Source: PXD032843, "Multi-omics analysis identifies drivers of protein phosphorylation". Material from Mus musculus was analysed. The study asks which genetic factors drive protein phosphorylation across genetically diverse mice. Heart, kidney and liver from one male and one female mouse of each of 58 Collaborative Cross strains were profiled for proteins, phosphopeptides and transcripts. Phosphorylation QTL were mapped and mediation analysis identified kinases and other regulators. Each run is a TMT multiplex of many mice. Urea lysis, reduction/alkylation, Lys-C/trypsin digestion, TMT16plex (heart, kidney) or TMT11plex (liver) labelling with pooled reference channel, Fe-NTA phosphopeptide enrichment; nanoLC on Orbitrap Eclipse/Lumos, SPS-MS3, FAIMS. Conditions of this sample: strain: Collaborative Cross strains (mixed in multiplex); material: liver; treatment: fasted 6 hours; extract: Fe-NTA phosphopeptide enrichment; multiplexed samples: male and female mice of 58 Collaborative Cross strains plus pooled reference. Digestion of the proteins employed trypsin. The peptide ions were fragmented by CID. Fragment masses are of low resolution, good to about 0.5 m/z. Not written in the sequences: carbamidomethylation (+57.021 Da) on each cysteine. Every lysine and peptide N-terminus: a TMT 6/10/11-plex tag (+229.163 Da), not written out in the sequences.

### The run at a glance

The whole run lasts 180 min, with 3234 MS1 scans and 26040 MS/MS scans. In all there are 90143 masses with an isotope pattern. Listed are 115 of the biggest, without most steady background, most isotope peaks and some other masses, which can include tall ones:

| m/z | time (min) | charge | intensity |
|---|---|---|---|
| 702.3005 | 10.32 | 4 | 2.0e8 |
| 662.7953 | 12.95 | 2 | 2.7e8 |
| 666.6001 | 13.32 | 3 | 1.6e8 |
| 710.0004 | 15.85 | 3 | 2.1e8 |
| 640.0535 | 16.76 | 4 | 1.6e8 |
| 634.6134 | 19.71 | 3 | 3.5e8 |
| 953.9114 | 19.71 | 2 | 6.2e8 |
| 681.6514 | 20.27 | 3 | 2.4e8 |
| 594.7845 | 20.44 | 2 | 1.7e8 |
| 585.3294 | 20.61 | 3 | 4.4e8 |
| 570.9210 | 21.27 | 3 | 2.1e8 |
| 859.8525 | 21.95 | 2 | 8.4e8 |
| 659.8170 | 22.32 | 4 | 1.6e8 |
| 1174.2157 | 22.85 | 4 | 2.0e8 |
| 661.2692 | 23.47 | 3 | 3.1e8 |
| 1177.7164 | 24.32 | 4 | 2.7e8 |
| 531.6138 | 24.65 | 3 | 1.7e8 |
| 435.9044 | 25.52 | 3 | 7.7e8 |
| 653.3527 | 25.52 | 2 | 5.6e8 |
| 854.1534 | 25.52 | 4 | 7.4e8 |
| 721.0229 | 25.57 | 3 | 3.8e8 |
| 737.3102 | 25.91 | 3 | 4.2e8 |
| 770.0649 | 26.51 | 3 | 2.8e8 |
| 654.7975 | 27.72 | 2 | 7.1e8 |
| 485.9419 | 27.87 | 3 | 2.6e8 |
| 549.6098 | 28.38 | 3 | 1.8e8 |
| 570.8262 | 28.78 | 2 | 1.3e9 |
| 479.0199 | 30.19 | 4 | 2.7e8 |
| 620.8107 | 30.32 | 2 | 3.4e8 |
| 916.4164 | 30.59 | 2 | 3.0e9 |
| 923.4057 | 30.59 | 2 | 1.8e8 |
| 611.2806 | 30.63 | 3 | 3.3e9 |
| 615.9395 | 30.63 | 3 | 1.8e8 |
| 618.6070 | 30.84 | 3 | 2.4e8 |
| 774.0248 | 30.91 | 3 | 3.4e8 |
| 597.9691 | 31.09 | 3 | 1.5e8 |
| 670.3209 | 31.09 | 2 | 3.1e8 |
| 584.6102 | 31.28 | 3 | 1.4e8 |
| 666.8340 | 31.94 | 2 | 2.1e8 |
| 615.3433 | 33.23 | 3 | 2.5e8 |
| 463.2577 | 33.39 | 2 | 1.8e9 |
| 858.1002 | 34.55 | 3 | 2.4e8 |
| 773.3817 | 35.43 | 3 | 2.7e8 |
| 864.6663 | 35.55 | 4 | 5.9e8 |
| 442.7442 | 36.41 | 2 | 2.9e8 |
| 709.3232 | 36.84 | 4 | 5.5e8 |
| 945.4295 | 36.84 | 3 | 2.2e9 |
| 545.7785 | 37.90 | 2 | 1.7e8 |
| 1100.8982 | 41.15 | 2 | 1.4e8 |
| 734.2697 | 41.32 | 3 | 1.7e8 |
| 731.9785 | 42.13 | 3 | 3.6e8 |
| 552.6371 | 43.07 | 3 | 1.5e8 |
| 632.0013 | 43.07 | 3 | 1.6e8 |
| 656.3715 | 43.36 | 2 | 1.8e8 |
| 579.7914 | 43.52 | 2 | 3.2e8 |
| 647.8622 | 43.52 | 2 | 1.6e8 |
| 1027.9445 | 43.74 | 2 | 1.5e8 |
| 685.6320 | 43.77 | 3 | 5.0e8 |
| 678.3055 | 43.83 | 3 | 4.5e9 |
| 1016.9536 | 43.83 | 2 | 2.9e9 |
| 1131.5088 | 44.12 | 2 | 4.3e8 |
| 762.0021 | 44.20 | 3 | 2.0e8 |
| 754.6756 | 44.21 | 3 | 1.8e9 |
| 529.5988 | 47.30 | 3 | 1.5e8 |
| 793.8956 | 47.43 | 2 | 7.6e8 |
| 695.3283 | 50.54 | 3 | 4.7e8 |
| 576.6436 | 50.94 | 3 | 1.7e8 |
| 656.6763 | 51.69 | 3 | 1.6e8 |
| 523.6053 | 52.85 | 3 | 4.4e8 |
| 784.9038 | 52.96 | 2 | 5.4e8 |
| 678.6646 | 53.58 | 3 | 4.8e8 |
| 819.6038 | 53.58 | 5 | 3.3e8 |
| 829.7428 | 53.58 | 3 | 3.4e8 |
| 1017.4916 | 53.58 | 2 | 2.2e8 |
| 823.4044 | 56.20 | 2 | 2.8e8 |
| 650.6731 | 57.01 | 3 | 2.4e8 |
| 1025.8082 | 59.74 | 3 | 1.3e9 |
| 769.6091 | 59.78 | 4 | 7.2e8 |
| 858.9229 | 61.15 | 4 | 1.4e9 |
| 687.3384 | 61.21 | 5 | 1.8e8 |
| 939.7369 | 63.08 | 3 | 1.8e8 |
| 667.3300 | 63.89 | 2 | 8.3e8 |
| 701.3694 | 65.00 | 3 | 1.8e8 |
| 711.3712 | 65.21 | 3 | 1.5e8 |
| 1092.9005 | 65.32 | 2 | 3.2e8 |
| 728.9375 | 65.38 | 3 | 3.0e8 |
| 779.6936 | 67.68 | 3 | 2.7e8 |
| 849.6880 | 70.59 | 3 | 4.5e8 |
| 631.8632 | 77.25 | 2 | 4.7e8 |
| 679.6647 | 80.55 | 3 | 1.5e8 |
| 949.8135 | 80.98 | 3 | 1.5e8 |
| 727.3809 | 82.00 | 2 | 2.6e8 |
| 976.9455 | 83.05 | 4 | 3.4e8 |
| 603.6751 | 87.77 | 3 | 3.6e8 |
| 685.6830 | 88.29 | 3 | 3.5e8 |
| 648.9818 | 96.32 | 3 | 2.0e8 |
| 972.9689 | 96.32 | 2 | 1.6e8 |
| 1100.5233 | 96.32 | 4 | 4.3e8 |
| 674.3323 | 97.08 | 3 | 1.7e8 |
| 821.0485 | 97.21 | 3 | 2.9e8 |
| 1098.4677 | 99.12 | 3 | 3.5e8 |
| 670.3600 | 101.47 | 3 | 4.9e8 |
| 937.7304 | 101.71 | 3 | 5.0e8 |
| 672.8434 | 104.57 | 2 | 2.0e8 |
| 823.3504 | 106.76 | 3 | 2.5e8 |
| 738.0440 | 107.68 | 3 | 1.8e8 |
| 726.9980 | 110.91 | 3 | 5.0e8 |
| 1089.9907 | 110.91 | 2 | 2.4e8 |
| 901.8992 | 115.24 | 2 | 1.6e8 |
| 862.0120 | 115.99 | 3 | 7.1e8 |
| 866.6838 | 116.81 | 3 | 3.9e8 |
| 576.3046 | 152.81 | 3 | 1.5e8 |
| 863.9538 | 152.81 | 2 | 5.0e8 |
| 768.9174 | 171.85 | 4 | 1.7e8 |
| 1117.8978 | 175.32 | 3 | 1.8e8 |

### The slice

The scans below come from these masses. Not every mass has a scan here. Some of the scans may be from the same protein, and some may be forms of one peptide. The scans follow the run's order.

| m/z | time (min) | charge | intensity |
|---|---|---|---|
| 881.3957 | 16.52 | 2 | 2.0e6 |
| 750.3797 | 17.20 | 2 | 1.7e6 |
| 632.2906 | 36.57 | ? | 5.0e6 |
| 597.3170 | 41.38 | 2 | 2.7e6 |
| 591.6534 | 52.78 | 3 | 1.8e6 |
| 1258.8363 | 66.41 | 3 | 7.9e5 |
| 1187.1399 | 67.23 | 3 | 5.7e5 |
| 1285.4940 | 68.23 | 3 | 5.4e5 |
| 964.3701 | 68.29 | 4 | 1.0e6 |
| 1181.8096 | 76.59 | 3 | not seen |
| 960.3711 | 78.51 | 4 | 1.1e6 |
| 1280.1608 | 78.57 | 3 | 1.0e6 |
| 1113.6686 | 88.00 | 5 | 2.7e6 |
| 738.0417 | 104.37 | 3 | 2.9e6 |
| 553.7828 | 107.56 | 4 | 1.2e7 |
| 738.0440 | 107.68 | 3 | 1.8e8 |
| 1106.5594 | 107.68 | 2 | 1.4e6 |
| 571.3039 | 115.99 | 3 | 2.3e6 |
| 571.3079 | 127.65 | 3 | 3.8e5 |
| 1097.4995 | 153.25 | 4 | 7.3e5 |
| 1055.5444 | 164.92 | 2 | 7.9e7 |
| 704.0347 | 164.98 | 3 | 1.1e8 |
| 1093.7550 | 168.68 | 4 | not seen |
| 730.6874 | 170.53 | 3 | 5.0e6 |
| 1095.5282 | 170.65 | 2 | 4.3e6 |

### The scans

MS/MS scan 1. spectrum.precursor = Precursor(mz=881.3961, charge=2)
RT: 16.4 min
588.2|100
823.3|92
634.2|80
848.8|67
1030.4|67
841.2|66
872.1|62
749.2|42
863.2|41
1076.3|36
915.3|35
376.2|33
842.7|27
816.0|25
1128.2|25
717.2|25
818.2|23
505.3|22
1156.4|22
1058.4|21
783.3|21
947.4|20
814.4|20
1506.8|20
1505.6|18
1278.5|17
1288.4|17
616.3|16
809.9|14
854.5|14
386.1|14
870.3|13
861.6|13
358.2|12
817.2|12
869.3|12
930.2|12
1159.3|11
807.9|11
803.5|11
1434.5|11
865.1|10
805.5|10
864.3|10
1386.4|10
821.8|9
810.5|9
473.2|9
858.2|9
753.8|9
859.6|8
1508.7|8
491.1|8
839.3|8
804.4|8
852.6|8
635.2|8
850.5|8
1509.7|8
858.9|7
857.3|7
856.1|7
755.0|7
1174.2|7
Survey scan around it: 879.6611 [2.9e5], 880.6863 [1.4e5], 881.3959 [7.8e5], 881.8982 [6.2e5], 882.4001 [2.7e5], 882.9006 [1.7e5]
Fragment assignments:
376.2 y(1) +K
505.3 y(2) +E
634.2 y(3) +E
749.2 y(4) +D
930.2 y(5) +T(+79.97)
386.1 b(2) +GV
473.2 b(3) +S
588.2 b(4) +D
717.2 b(5) +E
1128.2 b(8) +DT(+79.97)D
1386.4 b(10) +EE
616.3 y(3)-H2O
947.4 y(6)-H3PO4
1076.3 y(7)-H3PO4
1156.4 y(7)-H2O
1278.5 y(9)-H3PO4
814.4 b(6)-H2O
915.3 b(7)-H3PO4
1030.4 b(8)-H3PO4
1159.3 b(9)-H3PO4
1288.4 b(10)-H3PO4
358.2 a(2) or y(1)-H2O
872.1 p-H2O++
635.2 y(3) isotope
Proposed peptide: GVSDEDT(+79.97)DEEK
Chance of being right: 99%
Protein: Rab GTPase-activating protein 1 (Rabgap1, A2AWA9)

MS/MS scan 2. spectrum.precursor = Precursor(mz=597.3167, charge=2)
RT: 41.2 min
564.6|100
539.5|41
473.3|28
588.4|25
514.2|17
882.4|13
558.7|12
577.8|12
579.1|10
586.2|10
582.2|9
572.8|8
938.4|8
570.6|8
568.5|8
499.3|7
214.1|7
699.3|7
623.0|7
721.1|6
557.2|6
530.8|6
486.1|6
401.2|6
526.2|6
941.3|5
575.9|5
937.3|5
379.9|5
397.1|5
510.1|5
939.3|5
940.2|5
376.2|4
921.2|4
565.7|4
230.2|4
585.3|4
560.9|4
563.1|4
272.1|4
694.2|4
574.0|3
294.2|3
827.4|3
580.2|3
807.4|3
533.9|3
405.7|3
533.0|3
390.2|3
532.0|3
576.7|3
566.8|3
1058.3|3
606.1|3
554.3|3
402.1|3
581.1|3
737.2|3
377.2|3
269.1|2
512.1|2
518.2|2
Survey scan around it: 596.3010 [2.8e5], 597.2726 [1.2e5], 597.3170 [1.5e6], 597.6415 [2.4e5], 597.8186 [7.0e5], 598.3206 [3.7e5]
Fragment assignments: no assignments
Proposed peptide: no confident match

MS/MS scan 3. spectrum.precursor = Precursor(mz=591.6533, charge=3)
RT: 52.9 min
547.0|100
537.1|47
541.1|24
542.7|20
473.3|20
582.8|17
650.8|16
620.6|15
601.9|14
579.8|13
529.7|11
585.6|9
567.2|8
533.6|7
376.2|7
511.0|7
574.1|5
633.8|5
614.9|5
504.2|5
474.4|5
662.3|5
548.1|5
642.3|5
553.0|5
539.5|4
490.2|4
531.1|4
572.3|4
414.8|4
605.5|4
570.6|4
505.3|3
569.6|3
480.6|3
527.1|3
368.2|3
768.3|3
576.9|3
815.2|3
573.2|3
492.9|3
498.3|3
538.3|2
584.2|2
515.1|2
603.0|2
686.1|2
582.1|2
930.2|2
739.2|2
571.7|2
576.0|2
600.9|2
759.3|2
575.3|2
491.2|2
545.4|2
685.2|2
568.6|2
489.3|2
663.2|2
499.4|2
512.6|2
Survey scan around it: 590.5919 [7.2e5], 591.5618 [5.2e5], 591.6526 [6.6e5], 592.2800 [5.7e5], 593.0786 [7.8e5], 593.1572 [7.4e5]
Fragment assignments:
376.2 y(1) +K
414.8 y(5)++
529.7 b(6)++
537.1 b(7)-H3PO4++
601.9 b(8)-H3PO4++
473.3 y(2) or b(5)++
650.8 b(8)++ or b(9)-H3PO4++
Proposed peptide: YQS(+79.97)AWIIEPK
Chance of being right: 85%
Protein: Ileal sodium/bile acid cotransporter (Slc10a2, P70172)

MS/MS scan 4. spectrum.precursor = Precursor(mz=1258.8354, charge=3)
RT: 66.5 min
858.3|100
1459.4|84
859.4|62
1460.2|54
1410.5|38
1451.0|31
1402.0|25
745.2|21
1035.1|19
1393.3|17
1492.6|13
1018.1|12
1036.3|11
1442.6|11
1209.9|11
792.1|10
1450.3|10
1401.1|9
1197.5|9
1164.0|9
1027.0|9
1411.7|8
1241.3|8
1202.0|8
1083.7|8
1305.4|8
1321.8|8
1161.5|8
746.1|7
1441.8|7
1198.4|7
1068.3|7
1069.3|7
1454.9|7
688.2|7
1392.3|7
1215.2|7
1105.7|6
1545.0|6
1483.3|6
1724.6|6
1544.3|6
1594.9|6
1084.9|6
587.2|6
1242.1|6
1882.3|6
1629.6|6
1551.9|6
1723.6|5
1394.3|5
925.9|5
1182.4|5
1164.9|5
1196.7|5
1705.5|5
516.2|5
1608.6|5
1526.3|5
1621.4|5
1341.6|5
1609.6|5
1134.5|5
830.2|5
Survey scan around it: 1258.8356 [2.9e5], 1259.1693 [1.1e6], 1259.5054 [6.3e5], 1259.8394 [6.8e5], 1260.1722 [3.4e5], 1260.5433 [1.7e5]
Fragment assignments:
792.1 y(6)
1035.1 y(8) +NE
1392.3 y(11) +DLE
1621.4 y(13) +DN
925.9 y(15)++ +DN
1083.7 y(18)++ +DSN
1410.5 y(23)++
1459.4 y(24)++ +P
1544.3 y(26)++ +GI
1594.9 y(27)++ +T
516.2 b(4)
587.2 b(5) +A
688.2 b(6) +T
745.2 b(7) +G
858.3 b(8) +I
1197.5 b(11) +PLE
1608.6 b(14) +S(+79.97)DE
1723.6 b(15) +D
1492.6 b(26)++
1705.5 b(15)-H2O
1450.3 y(24)-NH3++ or y(24)-H2O++
746.1 b(7) isotope
859.4 b(8) isotope
1036.3 y(8) isotope
1198.4 b(11) isotope
1609.6 b(14) isotope
1724.6 b(15) isotope
Proposed peptide: GASAATGIPLES(+79.97)DEDSNDNDNDLENENCM(+15.99)HTN
Chance of being right: 75%
Other possibilities: GASAATGIPLESDEDS(+79.97)NDNDNDLENENCM(+15.99)HTN [25%]
These differ only in where the modification sits.
Protein: Ubiquitin carboxyl-terminal hydrolase 15 (Usp15, Q8R5H1)

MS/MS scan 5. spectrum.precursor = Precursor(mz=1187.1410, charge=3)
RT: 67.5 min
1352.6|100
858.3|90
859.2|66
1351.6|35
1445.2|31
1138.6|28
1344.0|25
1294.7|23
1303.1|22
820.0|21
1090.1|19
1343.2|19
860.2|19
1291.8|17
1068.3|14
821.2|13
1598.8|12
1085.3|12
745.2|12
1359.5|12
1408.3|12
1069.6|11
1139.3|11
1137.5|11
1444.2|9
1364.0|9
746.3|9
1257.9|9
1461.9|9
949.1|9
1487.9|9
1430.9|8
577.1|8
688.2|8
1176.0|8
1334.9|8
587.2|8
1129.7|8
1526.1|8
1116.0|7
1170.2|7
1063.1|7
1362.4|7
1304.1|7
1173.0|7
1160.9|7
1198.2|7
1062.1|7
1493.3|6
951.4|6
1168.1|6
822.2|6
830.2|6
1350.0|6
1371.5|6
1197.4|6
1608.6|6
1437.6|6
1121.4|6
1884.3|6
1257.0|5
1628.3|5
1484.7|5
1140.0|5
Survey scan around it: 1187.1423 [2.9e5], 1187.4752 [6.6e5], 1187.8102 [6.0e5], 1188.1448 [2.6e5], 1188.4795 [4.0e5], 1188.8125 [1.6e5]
Fragment assignments:
577.1 y(4)
820.0 y(6) +NE
949.1 y(7) +E
1062.1 y(8) +L
1138.6 y(18)++
1303.1 y(21)++ +LES
1351.6 y(22)++ +P
1408.3 y(23)++ +I
587.2 b(5)
688.2 b(6) +T
745.2 b(7) +G
858.3 b(8) +I
1257.0 b(23)-H3PO4++
830.2 a(8)
1371.5 a(13)
1068.3 b(10) or b(19)-H2O++
821.2 y(6) isotope
Proposed peptide: GASAATGIPLESDEDS(+79.97)NDNDNDLENENCM(+15.99)H
Chance of being right: 50%
Other possibilities: GASAATGIPLES(+79.97)DEDSNDNDNDLENENCM(+15.99)H [40%]
These differ only in where the modification sits.
Protein: Ubiquitin carboxyl-terminal hydrolase 15 (Usp15, Q8R5H1)

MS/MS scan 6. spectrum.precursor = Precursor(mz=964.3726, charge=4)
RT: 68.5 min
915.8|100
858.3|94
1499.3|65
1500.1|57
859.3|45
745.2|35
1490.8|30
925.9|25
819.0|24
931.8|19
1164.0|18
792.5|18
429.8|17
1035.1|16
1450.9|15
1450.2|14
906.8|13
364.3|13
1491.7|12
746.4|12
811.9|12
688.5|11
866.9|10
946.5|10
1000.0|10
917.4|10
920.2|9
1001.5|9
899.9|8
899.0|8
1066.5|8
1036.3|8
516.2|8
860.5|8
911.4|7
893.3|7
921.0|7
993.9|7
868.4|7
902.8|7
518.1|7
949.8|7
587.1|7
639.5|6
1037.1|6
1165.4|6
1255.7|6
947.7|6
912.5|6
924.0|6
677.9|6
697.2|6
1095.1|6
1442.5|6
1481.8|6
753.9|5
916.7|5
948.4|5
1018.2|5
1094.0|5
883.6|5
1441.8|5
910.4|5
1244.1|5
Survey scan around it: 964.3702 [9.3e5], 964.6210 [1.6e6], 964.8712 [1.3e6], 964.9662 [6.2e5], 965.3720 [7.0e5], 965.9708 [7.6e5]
Fragment assignments:
677.9 y(5)
1035.1 y(8) +NEN
1164.0 y(9) +E
753.9 y(12)++ +NDL
868.4 y(14)++ +ND
925.9 y(15)++ +D
1066.5 y(17)++ +S(+79.97)N
1450.9 y(23)++
1499.3 y(24)++ +P
516.2 b(4)
587.1 b(5) +A
688.5 b(6) +T
745.2 b(7) +G
858.3 b(8) +I
429.8 b(8)++
1018.2 y(8)-NH3
993.9 b(17)-H2O++
746.4 b(7) isotope
859.3 b(8) isotope
Proposed peptide: GASAATGIPLES(+79.97)DEDS(+79.97)NDNDNDLENENCM(+15.99)HTN
Chance of being right: 98%
Protein: Ubiquitin carboxyl-terminal hydrolase 15 (Usp15, Q8R5H1)

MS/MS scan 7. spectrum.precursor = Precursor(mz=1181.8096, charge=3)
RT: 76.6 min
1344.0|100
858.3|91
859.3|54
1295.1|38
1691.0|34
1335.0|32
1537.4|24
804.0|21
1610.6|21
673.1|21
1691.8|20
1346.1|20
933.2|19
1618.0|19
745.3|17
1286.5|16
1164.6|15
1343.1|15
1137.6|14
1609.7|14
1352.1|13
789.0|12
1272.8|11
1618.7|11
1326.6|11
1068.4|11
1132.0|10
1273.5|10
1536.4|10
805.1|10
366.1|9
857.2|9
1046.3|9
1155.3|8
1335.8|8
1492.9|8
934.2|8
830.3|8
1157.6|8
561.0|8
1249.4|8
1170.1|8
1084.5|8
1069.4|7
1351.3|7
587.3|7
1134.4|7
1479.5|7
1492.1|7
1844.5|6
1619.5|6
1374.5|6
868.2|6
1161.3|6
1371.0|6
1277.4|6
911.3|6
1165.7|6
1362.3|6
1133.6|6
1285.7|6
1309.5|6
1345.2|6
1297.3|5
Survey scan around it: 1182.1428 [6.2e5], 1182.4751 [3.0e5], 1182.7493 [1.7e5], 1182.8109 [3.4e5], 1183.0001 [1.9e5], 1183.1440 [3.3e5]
Compared with scan 6, this peptide measures about 311.05 Da lighter. Shared peaks include scan 6's b(5), b(7) and b(8). Shifted by that mass, divided by the ion's charge: scan 6's y(17)++ to 911.3 (y(15)++ here), y(23)++ to 1295.1 (y(21)++ here), y(24)++ to 1344.0 (y(22)++ here).
Fragment assignments:
561.0 y(4)
804.0 y(6) +NE
933.2 y(7) +E
1046.3 y(8) +L
1161.3 y(9) +D
911.3 y(15)++
1295.1 y(21)++
1344.0 y(22)++ +P
587.3 b(5)
745.3 b(7) +TG
858.3 b(8) +I
1479.5 b(13)
1249.4 b(22)++
1492.1 b(26)++
673.1 y(5)-NH3
1351.3 y(23)-H3PO4++
857.2 b(16)-H3PO4++
830.3 a(8)
1068.4 b(10) or b(19)-H2O++
805.1 y(6) isotope
859.3 b(8) isotope
934.2 y(7) isotope
Proposed peptide: GASAATGIPLES(+79.97)DEDSNDNDNDLENENCMH
Chance of being right: 70%
Other possibilities: GASAATGIPLESDEDS(+79.97)NDNDNDLENENCMH [15%]
These differ only in where the modification sits.
Protein: Ubiquitin carboxyl-terminal hydrolase 15 (Usp15, Q8R5H1)

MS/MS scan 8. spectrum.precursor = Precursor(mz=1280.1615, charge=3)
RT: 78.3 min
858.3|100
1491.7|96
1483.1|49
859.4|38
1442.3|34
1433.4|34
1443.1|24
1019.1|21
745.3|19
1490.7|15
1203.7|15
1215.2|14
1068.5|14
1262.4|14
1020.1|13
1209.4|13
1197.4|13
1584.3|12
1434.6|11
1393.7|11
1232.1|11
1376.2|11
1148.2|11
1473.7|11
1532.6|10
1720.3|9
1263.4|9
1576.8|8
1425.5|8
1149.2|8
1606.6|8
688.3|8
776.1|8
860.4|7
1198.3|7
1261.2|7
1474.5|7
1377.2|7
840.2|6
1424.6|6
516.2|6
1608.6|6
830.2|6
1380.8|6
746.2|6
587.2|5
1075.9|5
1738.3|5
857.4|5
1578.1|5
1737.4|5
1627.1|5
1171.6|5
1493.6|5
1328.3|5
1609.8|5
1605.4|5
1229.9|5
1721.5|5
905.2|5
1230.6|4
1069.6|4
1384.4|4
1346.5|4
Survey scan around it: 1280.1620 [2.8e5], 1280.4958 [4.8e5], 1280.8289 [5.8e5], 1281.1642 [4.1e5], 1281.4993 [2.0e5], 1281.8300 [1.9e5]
Relative to scan 6, this peptide measures about 16.00 Da lighter. The peaks in common include scan 6's b(4), b(5), b(6), b(7) and b(8). Moved by the same mass: scan 6's y(8) to 1019.1, y(9) to 1148.2.
Fragment assignments:
776.1 y(6)
905.2 y(7) +E
1019.1 y(8) +N
1148.2 y(9) +E
1261.2 y(10) +L
1376.2 y(11) +D
1605.4 y(13) +DN
1442.3 y(23)++
1490.7 y(24)++ +P
516.2 b(4)
587.2 b(5) +A
688.3 b(6) +T
745.3 b(7) +G
858.3 b(8) +I
1197.4 b(11) +PLE
1608.6 b(14) +S(+79.97)DE
1232.1 b(21)++
1393.7 y(23)-H3PO4++
1433.4 y(23)-H2O++
840.2 b(8)-H2O
1483.1 b(26)-H3PO4++
1068.5 b(10) or b(19)-H3PO4++
746.2 b(7) isotope
859.4 b(8) isotope
1020.1 y(8) isotope
1149.2 y(9) isotope
1198.3 b(11) isotope
1377.2 y(11) isotope
1609.8 b(14) isotope
Proposed peptide: GASAATGIPLES(+79.97)DEDS(+79.97)NDNDNDLENENCMHTN
Chance of being right: 98%
Protein: Ubiquitin carboxyl-terminal hydrolase 15 (Usp15, Q8R5H1)

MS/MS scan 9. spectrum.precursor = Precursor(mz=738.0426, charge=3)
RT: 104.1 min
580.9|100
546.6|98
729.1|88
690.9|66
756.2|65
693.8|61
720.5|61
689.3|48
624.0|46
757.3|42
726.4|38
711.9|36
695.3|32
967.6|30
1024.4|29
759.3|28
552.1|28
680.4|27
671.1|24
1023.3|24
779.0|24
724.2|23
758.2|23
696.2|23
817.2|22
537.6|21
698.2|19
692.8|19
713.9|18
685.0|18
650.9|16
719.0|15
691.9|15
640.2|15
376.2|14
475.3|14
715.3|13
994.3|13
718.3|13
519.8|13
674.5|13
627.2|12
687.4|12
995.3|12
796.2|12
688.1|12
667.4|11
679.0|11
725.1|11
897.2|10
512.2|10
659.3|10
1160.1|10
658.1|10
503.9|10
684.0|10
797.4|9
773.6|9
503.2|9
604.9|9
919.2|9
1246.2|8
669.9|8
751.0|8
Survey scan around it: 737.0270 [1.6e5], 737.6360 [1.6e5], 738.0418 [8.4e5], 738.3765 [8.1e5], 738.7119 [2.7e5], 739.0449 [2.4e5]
Fragment assignments:
376.2 y(1) +K
695.3 y(4) +DGF
546.6 y(8)++
680.4 y(10)++ +TS(+79.97)
729.1 y(11)++ +P
756.2 b(4)
759.3 b(11)++
817.2 b(12)++ +D
580.9 y(9)-H3PO4++
Proposed peptide: FHLEPTS(+79.97)PPTTDGFK
Chance of being right: 95%
Protein: Glycogen [starch] synthase, liver (Gys2, Q8VCB3)

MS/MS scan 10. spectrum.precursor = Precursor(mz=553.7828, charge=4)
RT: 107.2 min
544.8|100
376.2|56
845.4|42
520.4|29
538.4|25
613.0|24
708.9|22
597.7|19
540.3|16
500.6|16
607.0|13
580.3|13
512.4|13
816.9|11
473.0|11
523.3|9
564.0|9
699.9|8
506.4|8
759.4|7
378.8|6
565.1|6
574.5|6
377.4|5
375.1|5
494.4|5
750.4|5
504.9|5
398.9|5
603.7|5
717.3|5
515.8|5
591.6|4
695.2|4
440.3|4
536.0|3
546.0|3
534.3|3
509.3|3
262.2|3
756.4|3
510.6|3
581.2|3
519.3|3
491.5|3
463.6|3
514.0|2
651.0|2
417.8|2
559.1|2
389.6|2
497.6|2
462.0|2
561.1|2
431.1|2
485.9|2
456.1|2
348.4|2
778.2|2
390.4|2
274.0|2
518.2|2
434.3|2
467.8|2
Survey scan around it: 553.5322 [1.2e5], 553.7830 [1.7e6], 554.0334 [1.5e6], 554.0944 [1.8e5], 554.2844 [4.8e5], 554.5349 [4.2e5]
The same neutral mass as scan 9, in a different charge state, but 3 min later. Shared peaks include that scan's b(4), b(11)++, b(12)++, y(1) and y(4).
Fragment assignments:
376.2 y(1) +K
523.3 y(2) +F
580.3 y(3) +G
695.2 y(4) +D
756.4 b(4)
708.9 b(10)++
759.4 b(11)++ +T
816.9 b(12)++ +D
845.4 b(13)++ +G
512.4 b(7)-H3PO4++
699.9 b(10)-H2O++
581.2 y(3) isotope
Proposed peptide: FHLEPTS(+79.97)PPTTDGFK
Chance of being right: 90%
Other possibilities: FHLEPT(+79.97)SPPTTDGFK [10%]
These differ only in where the modification sits.
Protein: Glycogen [starch] synthase, liver (Gys2, Q8VCB3)

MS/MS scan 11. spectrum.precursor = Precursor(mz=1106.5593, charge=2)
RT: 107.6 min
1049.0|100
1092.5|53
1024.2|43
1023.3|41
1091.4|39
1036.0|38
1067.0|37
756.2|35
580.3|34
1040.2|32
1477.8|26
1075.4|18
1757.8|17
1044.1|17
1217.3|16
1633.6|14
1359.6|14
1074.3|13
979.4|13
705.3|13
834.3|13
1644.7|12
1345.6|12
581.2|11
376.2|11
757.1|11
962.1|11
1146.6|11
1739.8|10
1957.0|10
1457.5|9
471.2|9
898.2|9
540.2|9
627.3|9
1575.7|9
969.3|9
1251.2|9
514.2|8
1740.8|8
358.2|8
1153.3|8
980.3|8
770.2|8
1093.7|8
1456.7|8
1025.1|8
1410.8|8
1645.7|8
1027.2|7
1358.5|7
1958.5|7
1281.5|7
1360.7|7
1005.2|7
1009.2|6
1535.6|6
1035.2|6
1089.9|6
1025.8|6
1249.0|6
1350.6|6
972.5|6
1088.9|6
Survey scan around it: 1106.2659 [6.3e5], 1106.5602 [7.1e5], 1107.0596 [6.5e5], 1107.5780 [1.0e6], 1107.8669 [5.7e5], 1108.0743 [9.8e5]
Fragment assignments:
376.2 y(1) +K
580.3 y(3) +GF
1091.4 y(8)
1359.6 y(10) +TS(+79.97)
1456.7 y(11) +P
514.2 b(2) +FH
627.3 b(3) +L
358.2 y(1)-H2O
1023.3 b(7)-H3PO4
581.2 y(3) isotope
1360.7 y(10) isotope
Proposed peptide: FHLEPTS(+79.97)PPTTDGFK
Chance of being right: 90%
Protein: Glycogen [starch] synthase, liver (Gys2, Q8VCB3)

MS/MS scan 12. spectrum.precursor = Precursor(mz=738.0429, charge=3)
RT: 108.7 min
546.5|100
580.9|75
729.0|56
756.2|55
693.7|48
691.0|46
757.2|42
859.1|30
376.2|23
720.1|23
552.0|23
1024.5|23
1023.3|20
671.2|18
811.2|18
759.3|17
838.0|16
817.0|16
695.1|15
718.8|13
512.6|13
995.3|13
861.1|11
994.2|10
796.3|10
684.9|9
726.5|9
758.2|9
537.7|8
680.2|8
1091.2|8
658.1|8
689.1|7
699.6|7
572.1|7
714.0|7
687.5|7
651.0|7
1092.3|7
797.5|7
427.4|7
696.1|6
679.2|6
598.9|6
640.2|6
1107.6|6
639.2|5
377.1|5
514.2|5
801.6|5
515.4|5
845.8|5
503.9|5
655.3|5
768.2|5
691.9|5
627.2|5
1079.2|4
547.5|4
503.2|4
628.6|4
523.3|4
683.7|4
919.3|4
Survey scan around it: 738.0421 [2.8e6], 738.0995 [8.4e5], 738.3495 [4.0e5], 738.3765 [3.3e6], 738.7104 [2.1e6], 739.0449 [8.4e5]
The same precursor as scan 9, but 5 min later. Recurring here: that scan's b(4), b(11)++, b(12)++, y(1), y(4), y(8)++, y(10)++ and y(11)++.
Fragment assignments:
376.2 y(1) +K
523.3 y(2) +F
695.1 y(4) +DG
796.3 y(5) +T
994.2 y(7) +PT
1091.2 y(8) +P
546.5 y(8)++
680.2 y(10)++ +TS(+79.97)
729.0 y(11)++ +P
514.2 b(2) +FH
627.2 b(3) +L
756.2 b(4) +E
658.1 b(9)++
759.3 b(11)++ +TT
817.0 b(12)++ +D
580.9 y(9)-H3PO4++
671.2 y(10)-H2O++
1023.3 b(7)-H3PO4
552.0 b(7)-H2O++
696.1 y(4) isotope
1092.3 y(8) isotope
Proposed peptide: FHLEPTS(+79.97)PPTTDGFK
Chance of being right: 85%
Other possibilities: FHLEPTSPPTT(+79.97)DGFK [5%]
These differ only in where the modification sits.
Protein: Glycogen [starch] synthase, liver (Gys2, Q8VCB3)

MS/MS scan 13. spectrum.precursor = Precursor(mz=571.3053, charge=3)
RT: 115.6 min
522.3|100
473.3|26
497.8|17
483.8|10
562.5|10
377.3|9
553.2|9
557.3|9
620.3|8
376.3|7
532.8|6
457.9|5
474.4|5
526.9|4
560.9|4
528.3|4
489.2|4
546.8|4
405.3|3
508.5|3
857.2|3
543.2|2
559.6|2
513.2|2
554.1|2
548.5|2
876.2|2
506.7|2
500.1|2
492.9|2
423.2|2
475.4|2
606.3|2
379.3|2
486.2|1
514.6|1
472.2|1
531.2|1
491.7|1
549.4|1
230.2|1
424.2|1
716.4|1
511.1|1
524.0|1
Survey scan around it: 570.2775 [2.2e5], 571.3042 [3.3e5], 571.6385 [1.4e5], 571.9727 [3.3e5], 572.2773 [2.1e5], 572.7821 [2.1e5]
Fragment assignments:
376.3 y(1) +K
473.3 y(2) +P
546.8 b(7)++
483.8 y(6)-H2O++
543.2 b(3)-H3PO4
497.8 b(7)-H3PO4++
474.4 y(2) isotope
Proposed peptide: S(+79.97)PFSLNHFPK
Chance of being right: 70%
Other possibilities: SPFS(+79.97)LNHFPK [25%]
These differ only in where the modification sits.
Protein: Glycogen [starch] synthase, liver (Gys2, Q8VCB3)

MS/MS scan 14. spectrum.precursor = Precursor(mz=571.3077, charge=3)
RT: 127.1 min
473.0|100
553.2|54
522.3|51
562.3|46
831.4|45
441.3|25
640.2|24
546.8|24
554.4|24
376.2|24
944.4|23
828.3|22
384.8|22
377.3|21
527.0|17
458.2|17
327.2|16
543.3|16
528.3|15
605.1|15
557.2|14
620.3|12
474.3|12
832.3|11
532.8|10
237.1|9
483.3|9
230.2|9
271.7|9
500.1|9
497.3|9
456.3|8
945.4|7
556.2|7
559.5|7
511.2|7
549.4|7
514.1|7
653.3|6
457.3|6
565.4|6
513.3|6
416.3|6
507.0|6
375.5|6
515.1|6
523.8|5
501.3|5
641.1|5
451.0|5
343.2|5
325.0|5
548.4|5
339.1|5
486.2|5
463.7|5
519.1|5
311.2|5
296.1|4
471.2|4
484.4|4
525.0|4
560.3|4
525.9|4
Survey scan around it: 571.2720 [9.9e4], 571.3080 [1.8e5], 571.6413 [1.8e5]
Fragment assignments:
376.2 y(1) +K
237.1 y(2)++ +P
640.2 y(3) +S(+79.97)
384.8 y(4)++ +Q
441.3 y(5)++ +L
343.2 b(1) +L
458.2 b(2) +D
605.1 b(3) +F
831.4 b(5) +PE
416.3 b(5)++
944.4 b(6) +L
473.0 b(6)++
620.3 b(8)++ +QS(+79.97)
456.3 y(2)-NH3
271.7 y(3)-H3PO4++
463.7 b(6)-H2O++
641.1 y(3) isotope
832.3 b(5) isotope
945.4 b(6) isotope
Proposed peptide: LDFPELQS(+79.97)PK
Chance of being right: 99%
Protein: Selenocysteine insertion sequence-binding protein 2 (Secisbp2, Q3U1C4)

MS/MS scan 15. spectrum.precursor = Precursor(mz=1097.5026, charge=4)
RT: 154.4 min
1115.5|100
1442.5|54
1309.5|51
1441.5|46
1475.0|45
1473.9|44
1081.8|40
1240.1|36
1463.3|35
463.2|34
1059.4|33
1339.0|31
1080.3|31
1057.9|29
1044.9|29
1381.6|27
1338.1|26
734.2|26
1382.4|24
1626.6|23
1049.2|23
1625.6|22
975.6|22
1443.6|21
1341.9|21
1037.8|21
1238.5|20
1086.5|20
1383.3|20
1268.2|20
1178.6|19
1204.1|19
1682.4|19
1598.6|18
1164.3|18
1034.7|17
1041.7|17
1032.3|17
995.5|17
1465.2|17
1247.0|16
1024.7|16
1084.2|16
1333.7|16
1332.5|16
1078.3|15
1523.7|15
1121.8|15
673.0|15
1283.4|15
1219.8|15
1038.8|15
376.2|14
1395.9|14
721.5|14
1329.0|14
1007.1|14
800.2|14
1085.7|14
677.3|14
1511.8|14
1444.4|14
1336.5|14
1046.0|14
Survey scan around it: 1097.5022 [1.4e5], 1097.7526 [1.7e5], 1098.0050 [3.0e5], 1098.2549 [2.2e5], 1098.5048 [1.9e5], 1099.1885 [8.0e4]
Fragment assignments:
376.2 y(1) +K
463.2 y(2) +S
677.3 y(4) +DV
734.2 y(5) +G
1381.6 y(23)++
1465.2 y(24)++ +S(+79.97)
1625.6 b(13)
1283.4 b(21)++
1441.5 b(12)-NH3
1626.6 b(13) isotope
Proposed peptide: LPQSGSQSSM(+15.99)IPS(+79.97)PPEDDEEEDNDEPLLSGFGDVSK
Chance of being right: 15%
Other possibilities: LPQS(+79.97)GSQSSM(+15.99)IPSPPEDDEEEDNDEPLLSGFGDVSK [10%]; LPQSGSQSS(+79.97)M(+15.99)IPSPPEDDEEEDNDEPLLSGFGDVSK [10%]; LPQSGS(+79.97)QSSM(+15.99)IPSPPEDDEEEDNDEPLLSGFGDVSK [10%]
These differ only in where the modification sits.
Protein: Rab GTPase-activating protein 1 (Rabgap1, A2AWA9), if the peptide is right

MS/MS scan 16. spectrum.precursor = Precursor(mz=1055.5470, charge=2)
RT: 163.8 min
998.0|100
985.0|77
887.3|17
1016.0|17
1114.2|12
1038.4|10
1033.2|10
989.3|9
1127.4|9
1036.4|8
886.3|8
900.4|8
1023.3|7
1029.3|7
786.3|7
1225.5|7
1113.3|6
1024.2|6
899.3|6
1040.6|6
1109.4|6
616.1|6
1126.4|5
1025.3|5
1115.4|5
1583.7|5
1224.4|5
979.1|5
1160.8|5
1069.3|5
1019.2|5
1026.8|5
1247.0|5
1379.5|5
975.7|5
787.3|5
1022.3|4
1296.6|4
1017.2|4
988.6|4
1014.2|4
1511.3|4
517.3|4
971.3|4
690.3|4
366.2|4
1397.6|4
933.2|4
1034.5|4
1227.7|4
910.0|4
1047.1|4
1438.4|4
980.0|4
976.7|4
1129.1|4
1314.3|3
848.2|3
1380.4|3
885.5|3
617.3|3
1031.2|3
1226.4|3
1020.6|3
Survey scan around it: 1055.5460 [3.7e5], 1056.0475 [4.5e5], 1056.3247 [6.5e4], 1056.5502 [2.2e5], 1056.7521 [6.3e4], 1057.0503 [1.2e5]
Fragment assignments:
886.3 y(7)
1113.3 y(10) +GGL
517.3 b(3) +SLS
616.1 b(4) +V
1224.4 b(10)
1038.4 y(9)-H2O
786.3 b(6)-H3PO4
899.3 b(7)-H3PO4
1036.4 b(8)-H2O
1126.4 b(10)-H3PO4
Proposed peptide: SLSVTS(+79.97)LGGLPVWEAER
Chance of being right: 45%
Other possibilities: SLSVT(+79.97)SLGGLPVWEAER [35%]; S(+79.97)LSVTSLGGLPVWEAER [5%]
These differ only in where the modification sits.
Protein: Glycogen [starch] synthase, liver (Gys2, Q8VCB3)

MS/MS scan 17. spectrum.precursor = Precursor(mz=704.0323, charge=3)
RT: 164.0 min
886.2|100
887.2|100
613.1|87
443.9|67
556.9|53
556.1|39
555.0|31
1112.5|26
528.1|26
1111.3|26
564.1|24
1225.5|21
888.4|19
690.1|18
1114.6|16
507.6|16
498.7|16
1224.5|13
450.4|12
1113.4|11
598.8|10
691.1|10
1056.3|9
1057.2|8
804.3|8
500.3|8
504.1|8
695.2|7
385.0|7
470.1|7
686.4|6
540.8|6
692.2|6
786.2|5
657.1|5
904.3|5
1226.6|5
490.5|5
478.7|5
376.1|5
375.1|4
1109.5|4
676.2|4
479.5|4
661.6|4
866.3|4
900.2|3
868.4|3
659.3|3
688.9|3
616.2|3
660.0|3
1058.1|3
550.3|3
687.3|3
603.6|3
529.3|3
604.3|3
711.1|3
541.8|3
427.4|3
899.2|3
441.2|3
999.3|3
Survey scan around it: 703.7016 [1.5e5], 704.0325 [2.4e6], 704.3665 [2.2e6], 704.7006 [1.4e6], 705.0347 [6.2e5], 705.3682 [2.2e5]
Fragment assignments:
375.1 y(3) +AER
504.1 y(4) +E
690.1 y(5) +W
886.2 y(7) +PV
443.9 y(7)++
999.3 y(8) +L
500.3 y(8)++
1056.3 y(9) +G
556.9 y(10)++ +G
616.2 b(4)
528.1 b(8)++
1111.3 b(9) +G
556.1 b(9)++
1224.5 b(10) +L
613.1 b(10)++
786.2 b(6)-H3PO4
866.3 b(6)-H2O
478.7 b(8)-H3PO4++
507.6 b(9)-H3PO4++
564.1 b(10)-H3PO4++
Proposed peptide: SLSVTS(+79.97)LGGLPVWEAER
Chance of being right: 35%
Other possibilities: SLS(+79.97)VTSLGGLPVWEAER [30%]; SLSVT(+79.97)SLGGLPVWEAER [25%]; S(+79.97)LSVTSLGGLPVWEAER [10%]
These differ only in where the modification sits.
Protein: Glycogen [starch] synthase, liver (Gys2, Q8VCB3)

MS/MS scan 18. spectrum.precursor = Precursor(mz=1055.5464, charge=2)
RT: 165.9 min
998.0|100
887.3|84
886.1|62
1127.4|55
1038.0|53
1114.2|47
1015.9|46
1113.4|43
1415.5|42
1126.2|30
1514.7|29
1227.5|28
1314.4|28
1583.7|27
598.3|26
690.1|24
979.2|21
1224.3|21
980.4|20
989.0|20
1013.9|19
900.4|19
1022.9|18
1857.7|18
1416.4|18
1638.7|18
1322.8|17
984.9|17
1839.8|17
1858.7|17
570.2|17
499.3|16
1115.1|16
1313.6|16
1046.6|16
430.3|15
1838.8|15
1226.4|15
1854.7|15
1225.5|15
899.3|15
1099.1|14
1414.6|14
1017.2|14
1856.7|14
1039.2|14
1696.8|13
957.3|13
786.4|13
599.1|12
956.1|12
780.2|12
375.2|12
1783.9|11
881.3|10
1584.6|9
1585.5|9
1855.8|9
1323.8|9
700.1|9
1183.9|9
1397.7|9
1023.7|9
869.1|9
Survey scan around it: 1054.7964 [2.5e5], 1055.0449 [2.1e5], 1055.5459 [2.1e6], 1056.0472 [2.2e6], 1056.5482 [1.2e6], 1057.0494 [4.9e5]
Fragment assignments:
375.2 y(3) +AER
690.1 y(5) +WE
886.1 y(7) +PV
1113.4 y(10) +GGL
1226.4 y(11) +L
1313.6 y(12) +S
1414.6 y(13) +T
1224.3 b(10)
1583.7 y(15)-NH3
1696.8 y(16)-NH3
499.3 b(3)-H3PO4
598.3 b(4)-H3PO4
786.4 b(6)-H3PO4
899.3 b(7)-H3PO4
979.2 b(7)-H2O
1046.6 p-H2O++
599.1 b(4)-H3PO4 isotope
1225.5 b(10) isotope
1584.6 y(15)-NH3 isotope
Proposed peptide: S(+79.97)LSVTSLGGLPVWEAER
Chance of being right: 55%
Other possibilities: SLS(+79.97)VTSLGGLPVWEAER [40%]
These differ only in where the modification sits.
Protein: Glycogen [starch] synthase, liver (Gys2, Q8VCB3)

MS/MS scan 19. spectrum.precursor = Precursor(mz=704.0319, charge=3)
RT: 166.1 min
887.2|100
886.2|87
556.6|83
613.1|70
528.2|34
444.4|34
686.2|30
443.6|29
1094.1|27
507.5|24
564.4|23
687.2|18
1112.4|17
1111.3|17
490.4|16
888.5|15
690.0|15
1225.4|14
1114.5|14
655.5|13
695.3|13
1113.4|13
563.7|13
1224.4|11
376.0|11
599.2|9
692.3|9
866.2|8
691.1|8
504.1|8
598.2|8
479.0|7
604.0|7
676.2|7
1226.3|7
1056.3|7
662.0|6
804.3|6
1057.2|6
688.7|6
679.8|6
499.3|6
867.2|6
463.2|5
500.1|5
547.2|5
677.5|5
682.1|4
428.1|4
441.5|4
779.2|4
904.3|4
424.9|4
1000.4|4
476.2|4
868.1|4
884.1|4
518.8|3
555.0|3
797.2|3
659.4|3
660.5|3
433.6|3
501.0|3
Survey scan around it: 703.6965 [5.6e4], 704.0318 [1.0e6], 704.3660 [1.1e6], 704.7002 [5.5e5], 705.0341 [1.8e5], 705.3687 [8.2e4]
Fragment assignments:
504.1 y(4)
690.0 y(5) +W
886.2 y(7) +PV
443.6 y(7)++
1056.3 y(9) +GL
797.2 b(5)
884.1 b(6) +S
528.2 b(8)++ +LG
1111.3 b(9) +G
556.6 b(9)++
1224.4 b(10) +L
613.1 b(10)++
598.2 b(4)-H3PO4
779.2 b(5)-H2O
866.2 b(6)-H2O
507.5 b(9)-H3PO4++
547.2 b(9)-H2O++
563.7 b(10)-H3PO4++
691.1 y(5) isotope
867.2 b(6)-H2O isotope
Proposed peptide: SLS(+79.97)VTSLGGLPVWEAER
Chance of being right: 45%
Other possibilities: S(+79.97)LSVTSLGGLPVWEAER [20%]; SLSVTS(+79.97)LGGLPVWEAER [20%]; SLSVT(+79.97)SLGGLPVWEAER [15%]
These differ only in where the modification sits.
Protein: Glycogen [starch] synthase, liver (Gys2, Q8VCB3)

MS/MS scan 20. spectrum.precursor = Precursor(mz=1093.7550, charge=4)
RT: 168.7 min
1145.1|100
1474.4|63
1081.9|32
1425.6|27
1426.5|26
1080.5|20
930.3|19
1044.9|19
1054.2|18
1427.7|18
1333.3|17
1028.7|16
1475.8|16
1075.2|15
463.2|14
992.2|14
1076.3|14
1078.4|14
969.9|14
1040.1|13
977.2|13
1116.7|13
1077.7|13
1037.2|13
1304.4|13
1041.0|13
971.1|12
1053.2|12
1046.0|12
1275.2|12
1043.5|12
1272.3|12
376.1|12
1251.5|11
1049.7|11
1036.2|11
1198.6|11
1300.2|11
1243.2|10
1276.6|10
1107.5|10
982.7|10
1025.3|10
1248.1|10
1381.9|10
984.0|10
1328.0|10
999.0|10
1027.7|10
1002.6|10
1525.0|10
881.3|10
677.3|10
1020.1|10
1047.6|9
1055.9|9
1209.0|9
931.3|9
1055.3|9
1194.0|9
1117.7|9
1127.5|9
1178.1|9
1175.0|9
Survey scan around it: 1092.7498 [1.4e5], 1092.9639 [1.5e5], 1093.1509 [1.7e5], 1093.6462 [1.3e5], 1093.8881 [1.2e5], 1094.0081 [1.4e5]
Fragment assignments:
376.1 y(1) +K
463.2 y(2) +S
677.3 y(4) +DV
1025.3 y(8)
1251.5 y(10) +LL
1381.9 y(23)++
1081.9 b(18)++
1333.3 y(22)++ or b(22)++
1425.6 b(11) or y(24)++
Proposed peptide: LPQSGSQSS(+79.97)MIPSPPEDDEEEDNDEPLLSGFGDVSK selected as M+1
Chance of being right: 20%
Other possibilities: LPQSGSQS(+79.97)SMIPSPPEDDEEEDNDEPLLSGFGDVSK selected as M+1 [15%]; LPQSGS(+79.97)QSSMIPSPPEDDEEEDNDEPLLSGFGDVSK selected as M+1 [15%]; LPQSGSQSSMIPS(+79.97)PPEDDEEEDNDEPLLSGFGDVSK selected as M+1 [15%]
These differ only in where the modification sits.
Protein: Rab GTPase-activating protein 1 (Rabgap1, A2AWA9), if the peptide is right

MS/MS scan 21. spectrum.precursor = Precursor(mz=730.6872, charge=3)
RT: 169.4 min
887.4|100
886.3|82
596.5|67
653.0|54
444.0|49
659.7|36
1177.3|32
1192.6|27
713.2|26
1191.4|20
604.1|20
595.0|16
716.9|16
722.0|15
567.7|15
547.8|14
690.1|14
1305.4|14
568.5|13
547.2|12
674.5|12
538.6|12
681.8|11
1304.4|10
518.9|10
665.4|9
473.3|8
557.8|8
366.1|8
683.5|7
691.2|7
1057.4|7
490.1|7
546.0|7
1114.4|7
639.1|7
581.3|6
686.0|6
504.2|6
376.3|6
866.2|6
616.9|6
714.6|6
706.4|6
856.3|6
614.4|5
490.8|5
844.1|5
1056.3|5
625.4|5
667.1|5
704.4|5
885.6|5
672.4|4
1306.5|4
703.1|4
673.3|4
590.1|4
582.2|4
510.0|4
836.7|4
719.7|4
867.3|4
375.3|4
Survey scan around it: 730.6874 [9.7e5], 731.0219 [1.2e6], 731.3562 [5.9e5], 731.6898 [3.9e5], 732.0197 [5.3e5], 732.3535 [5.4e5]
Fragment assignments:
504.2 y(4)
690.1 y(5) +W
886.3 y(7) +PV
444.0 y(7)++
1056.3 y(9) +GL
567.7 b(8)++
1191.4 b(9) +G
596.5 b(9)++
1304.4 b(10) +L
653.0 b(10)++
866.2 b(6)-H3PO4
518.9 b(8)-H3PO4++
547.2 b(9)-H3PO4++
604.1 b(10)-H3PO4++
691.2 y(5) isotope
867.3 b(6)-H3PO4 isotope
Proposed peptide: SLS(+79.97)VTS(+79.97)LGGLPVWEAER
Chance of being right: 35%
Other possibilities: S(+79.97)LSVTS(+79.97)LGGLPVWEAER [20%]; SLSVT(+79.97)S(+79.97)LGGLPVWEAER [15%]; SLS(+79.97)VT(+79.97)SLGGLPVWEAER [10%]
These differ only in where the modification sits.
Protein: Glycogen [starch] synthase, liver (Gys2, Q8VCB3), if the peptide is right

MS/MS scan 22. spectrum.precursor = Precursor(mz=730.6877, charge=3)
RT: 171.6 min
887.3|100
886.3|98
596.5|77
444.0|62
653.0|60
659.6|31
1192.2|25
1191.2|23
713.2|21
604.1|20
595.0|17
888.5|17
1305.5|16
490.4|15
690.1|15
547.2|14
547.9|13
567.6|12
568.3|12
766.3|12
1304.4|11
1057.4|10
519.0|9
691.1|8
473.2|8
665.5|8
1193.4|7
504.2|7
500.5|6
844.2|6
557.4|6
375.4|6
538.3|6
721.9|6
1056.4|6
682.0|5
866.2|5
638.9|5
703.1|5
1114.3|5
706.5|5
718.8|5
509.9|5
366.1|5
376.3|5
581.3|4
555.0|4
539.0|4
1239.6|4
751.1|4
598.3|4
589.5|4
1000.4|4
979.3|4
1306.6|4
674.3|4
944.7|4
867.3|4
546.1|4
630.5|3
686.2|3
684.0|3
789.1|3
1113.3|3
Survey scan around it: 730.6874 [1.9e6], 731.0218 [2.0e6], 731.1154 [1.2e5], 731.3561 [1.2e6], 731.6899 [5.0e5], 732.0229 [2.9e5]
Fragment assignments:
504.2 y(4)
690.1 y(5) +W
789.1 y(6) +V
886.3 y(7) +P
444.0 y(7)++
1056.4 y(9) +GL
1113.3 y(10) +G
557.4 y(10)++
567.6 b(8)++
1191.2 b(9) +G
596.5 b(9)++
1304.4 b(10) +L
653.0 b(10)++
598.3 b(4)-H3PO4
866.2 b(6)-H3PO4
979.3 b(7)-H3PO4
519.0 b(8)-H3PO4++
547.2 b(9)-H3PO4++
604.1 b(10)-H3PO4++
691.1 y(5) isotope
867.3 b(6)-H3PO4 isotope
Proposed peptide: SLS(+79.97)VTS(+79.97)LGGLPVWEAER
Chance of being right: 35%
Other possibilities: S(+79.97)LSVTS(+79.97)LGGLPVWEAER [25%]; SLSVT(+79.97)S(+79.97)LGGLPVWEAER [15%]; SLS(+79.97)VT(+79.97)SLGGLPVWEAER [10%]
These differ only in where the modification sits.
Protein: Glycogen [starch] synthase, liver (Gys2, Q8VCB3)

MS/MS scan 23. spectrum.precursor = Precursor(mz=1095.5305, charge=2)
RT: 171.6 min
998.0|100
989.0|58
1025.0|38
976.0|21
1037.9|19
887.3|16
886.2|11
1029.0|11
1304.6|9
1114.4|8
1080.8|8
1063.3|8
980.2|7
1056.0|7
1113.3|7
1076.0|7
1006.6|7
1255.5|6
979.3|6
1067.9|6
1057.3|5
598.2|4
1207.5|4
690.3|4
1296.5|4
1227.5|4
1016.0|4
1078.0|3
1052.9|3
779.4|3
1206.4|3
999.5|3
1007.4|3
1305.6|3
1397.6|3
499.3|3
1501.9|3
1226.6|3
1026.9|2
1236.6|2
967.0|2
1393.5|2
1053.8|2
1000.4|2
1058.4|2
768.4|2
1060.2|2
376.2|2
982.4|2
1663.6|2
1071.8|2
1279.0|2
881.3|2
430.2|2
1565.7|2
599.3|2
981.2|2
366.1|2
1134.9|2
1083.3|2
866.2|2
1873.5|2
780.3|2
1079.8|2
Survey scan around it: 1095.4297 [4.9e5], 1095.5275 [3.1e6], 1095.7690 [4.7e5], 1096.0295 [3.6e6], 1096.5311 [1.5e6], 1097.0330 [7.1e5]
Fragment assignments:
690.3 y(5)
886.2 y(7) +PV
999.5 y(8) +L
1113.3 y(10) +GG
1226.6 y(11) +L
1393.5 y(12) +S(+79.97)
430.2 b(2) +SL
1304.6 b(10)
982.4 y(8)-NH3
499.3 b(3)-H3PO4
598.2 b(4)-H3PO4
779.4 b(5)-H2O
866.2 b(6)-H3PO4
979.3 b(7)-H3PO4
1206.4 b(10)-H3PO4
599.3 b(4)-H3PO4 isotope
1000.4 y(8) isotope
1305.6 b(10) isotope
Proposed peptide: SLS(+79.97)VTS(+79.97)LGGLPVWEAER
Chance of being right: 55%
Other possibilities: SLS(+79.97)VT(+79.97)SLGGLPVWEAER [15%]; S(+79.97)LSVTS(+79.97)LGGLPVWEAER [10%]
These differ only in where the modification sits.
Protein: Glycogen [starch] synthase, liver (Gys2, Q8VCB3), if the peptide is right

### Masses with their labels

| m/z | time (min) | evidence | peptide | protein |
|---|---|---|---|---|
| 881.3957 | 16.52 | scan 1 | GVSDEDT(+79.97)DEEK | Rabgap1 |
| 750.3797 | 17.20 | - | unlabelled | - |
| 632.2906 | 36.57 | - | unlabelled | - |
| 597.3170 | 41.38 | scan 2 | unlabelled | - |
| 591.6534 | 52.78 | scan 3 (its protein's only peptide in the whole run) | YQS(+79.97)AWIIEPK | Slc10a2 (rests on one peptide) |
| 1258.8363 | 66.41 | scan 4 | GASAATGIPLES(+79.97)DEDSNDNDNDLENENCM(+15.99)HTN (site uncertain) | Usp15 |
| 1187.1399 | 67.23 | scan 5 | GASAATGIPLESDEDS(+79.97)NDNDNDLENENCM(+15.99)H (site uncertain) | Usp15 |
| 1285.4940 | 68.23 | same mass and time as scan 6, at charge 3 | GASAATGIPLES(+79.97)DEDS(+79.97)NDNDNDLENENCM(+15.99)HTN | Usp15 |
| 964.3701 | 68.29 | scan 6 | GASAATGIPLES(+79.97)DEDS(+79.97)NDNDNDLENENCM(+15.99)HTN | Usp15 |
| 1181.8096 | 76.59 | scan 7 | GASAATGIPLES(+79.97)DEDSNDNDNDLENENCMH (site uncertain) | Usp15 |
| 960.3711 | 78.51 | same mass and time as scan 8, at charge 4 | GASAATGIPLES(+79.97)DEDS(+79.97)NDNDNDLENENCMHTN | Usp15 |
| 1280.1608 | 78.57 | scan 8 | GASAATGIPLES(+79.97)DEDS(+79.97)NDNDNDLENENCMHTN | Usp15 |
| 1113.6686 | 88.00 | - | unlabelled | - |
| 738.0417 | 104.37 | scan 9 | FHLEPTS(+79.97)PPTTDGFK | Gys2 |
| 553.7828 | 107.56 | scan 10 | FHLEPTS(+79.97)PPTTDGFK (site uncertain) | Gys2 |
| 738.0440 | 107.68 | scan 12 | FHLEPTS(+79.97)PPTTDGFK (site uncertain) | Gys2 |
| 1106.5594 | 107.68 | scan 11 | FHLEPTS(+79.97)PPTTDGFK | Gys2 |
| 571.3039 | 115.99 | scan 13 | S(+79.97)PFSLNHFPK (site uncertain) | Gys2 |
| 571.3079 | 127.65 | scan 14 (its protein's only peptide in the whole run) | LDFPELQS(+79.97)PK | Secisbp2 (rests on one peptide) |
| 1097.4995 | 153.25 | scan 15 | LPQSGSQSSM(+15.99)IPS(+79.97)PPEDDEEEDNDEPLLSGFGDVSK (only a guess) | Rabgap1, if the peptide is right |
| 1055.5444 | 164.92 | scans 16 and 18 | S(+79.97)LSVTSLGGLPVWEAER (site uncertain) | Gys2 |
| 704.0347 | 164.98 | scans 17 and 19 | SLS(+79.97)VTSLGGLPVWEAER (site uncertain) | Gys2 |
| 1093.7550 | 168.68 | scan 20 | LPQSGSQSS(+79.97)MIPSPPEDDEEEDNDEPLLSGFGDVSK selected as M+1 (only a guess) | Rabgap1, if the peptide is right |
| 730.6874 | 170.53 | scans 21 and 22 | SLS(+79.97)VTS(+79.97)LGGLPVWEAER (site uncertain) | Gys2 |
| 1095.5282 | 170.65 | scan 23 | SLS(+79.97)VTS(+79.97)LGGLPVWEAER (uncertain) | Gys2, if the peptide is right |

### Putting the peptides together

- Scans 4, 5, 6, 7 and 8: 2 peptides of Ubiquitin carboxyl-terminal hydrolase 15 (Usp15, Q8R5H1). These scans cover residues 950-981 of its 981 residues.
- Scans 9, 10, 11, 12, 13, 16, 17, 18, 19 and 22: 3 peptides of Glycogen [starch] synthase, liver (Gys2, Q8VCB3). These scans cover residues 6-22, 621-635 and 684-693 of its 704 residues. Scans 21 and 23 may belong here too.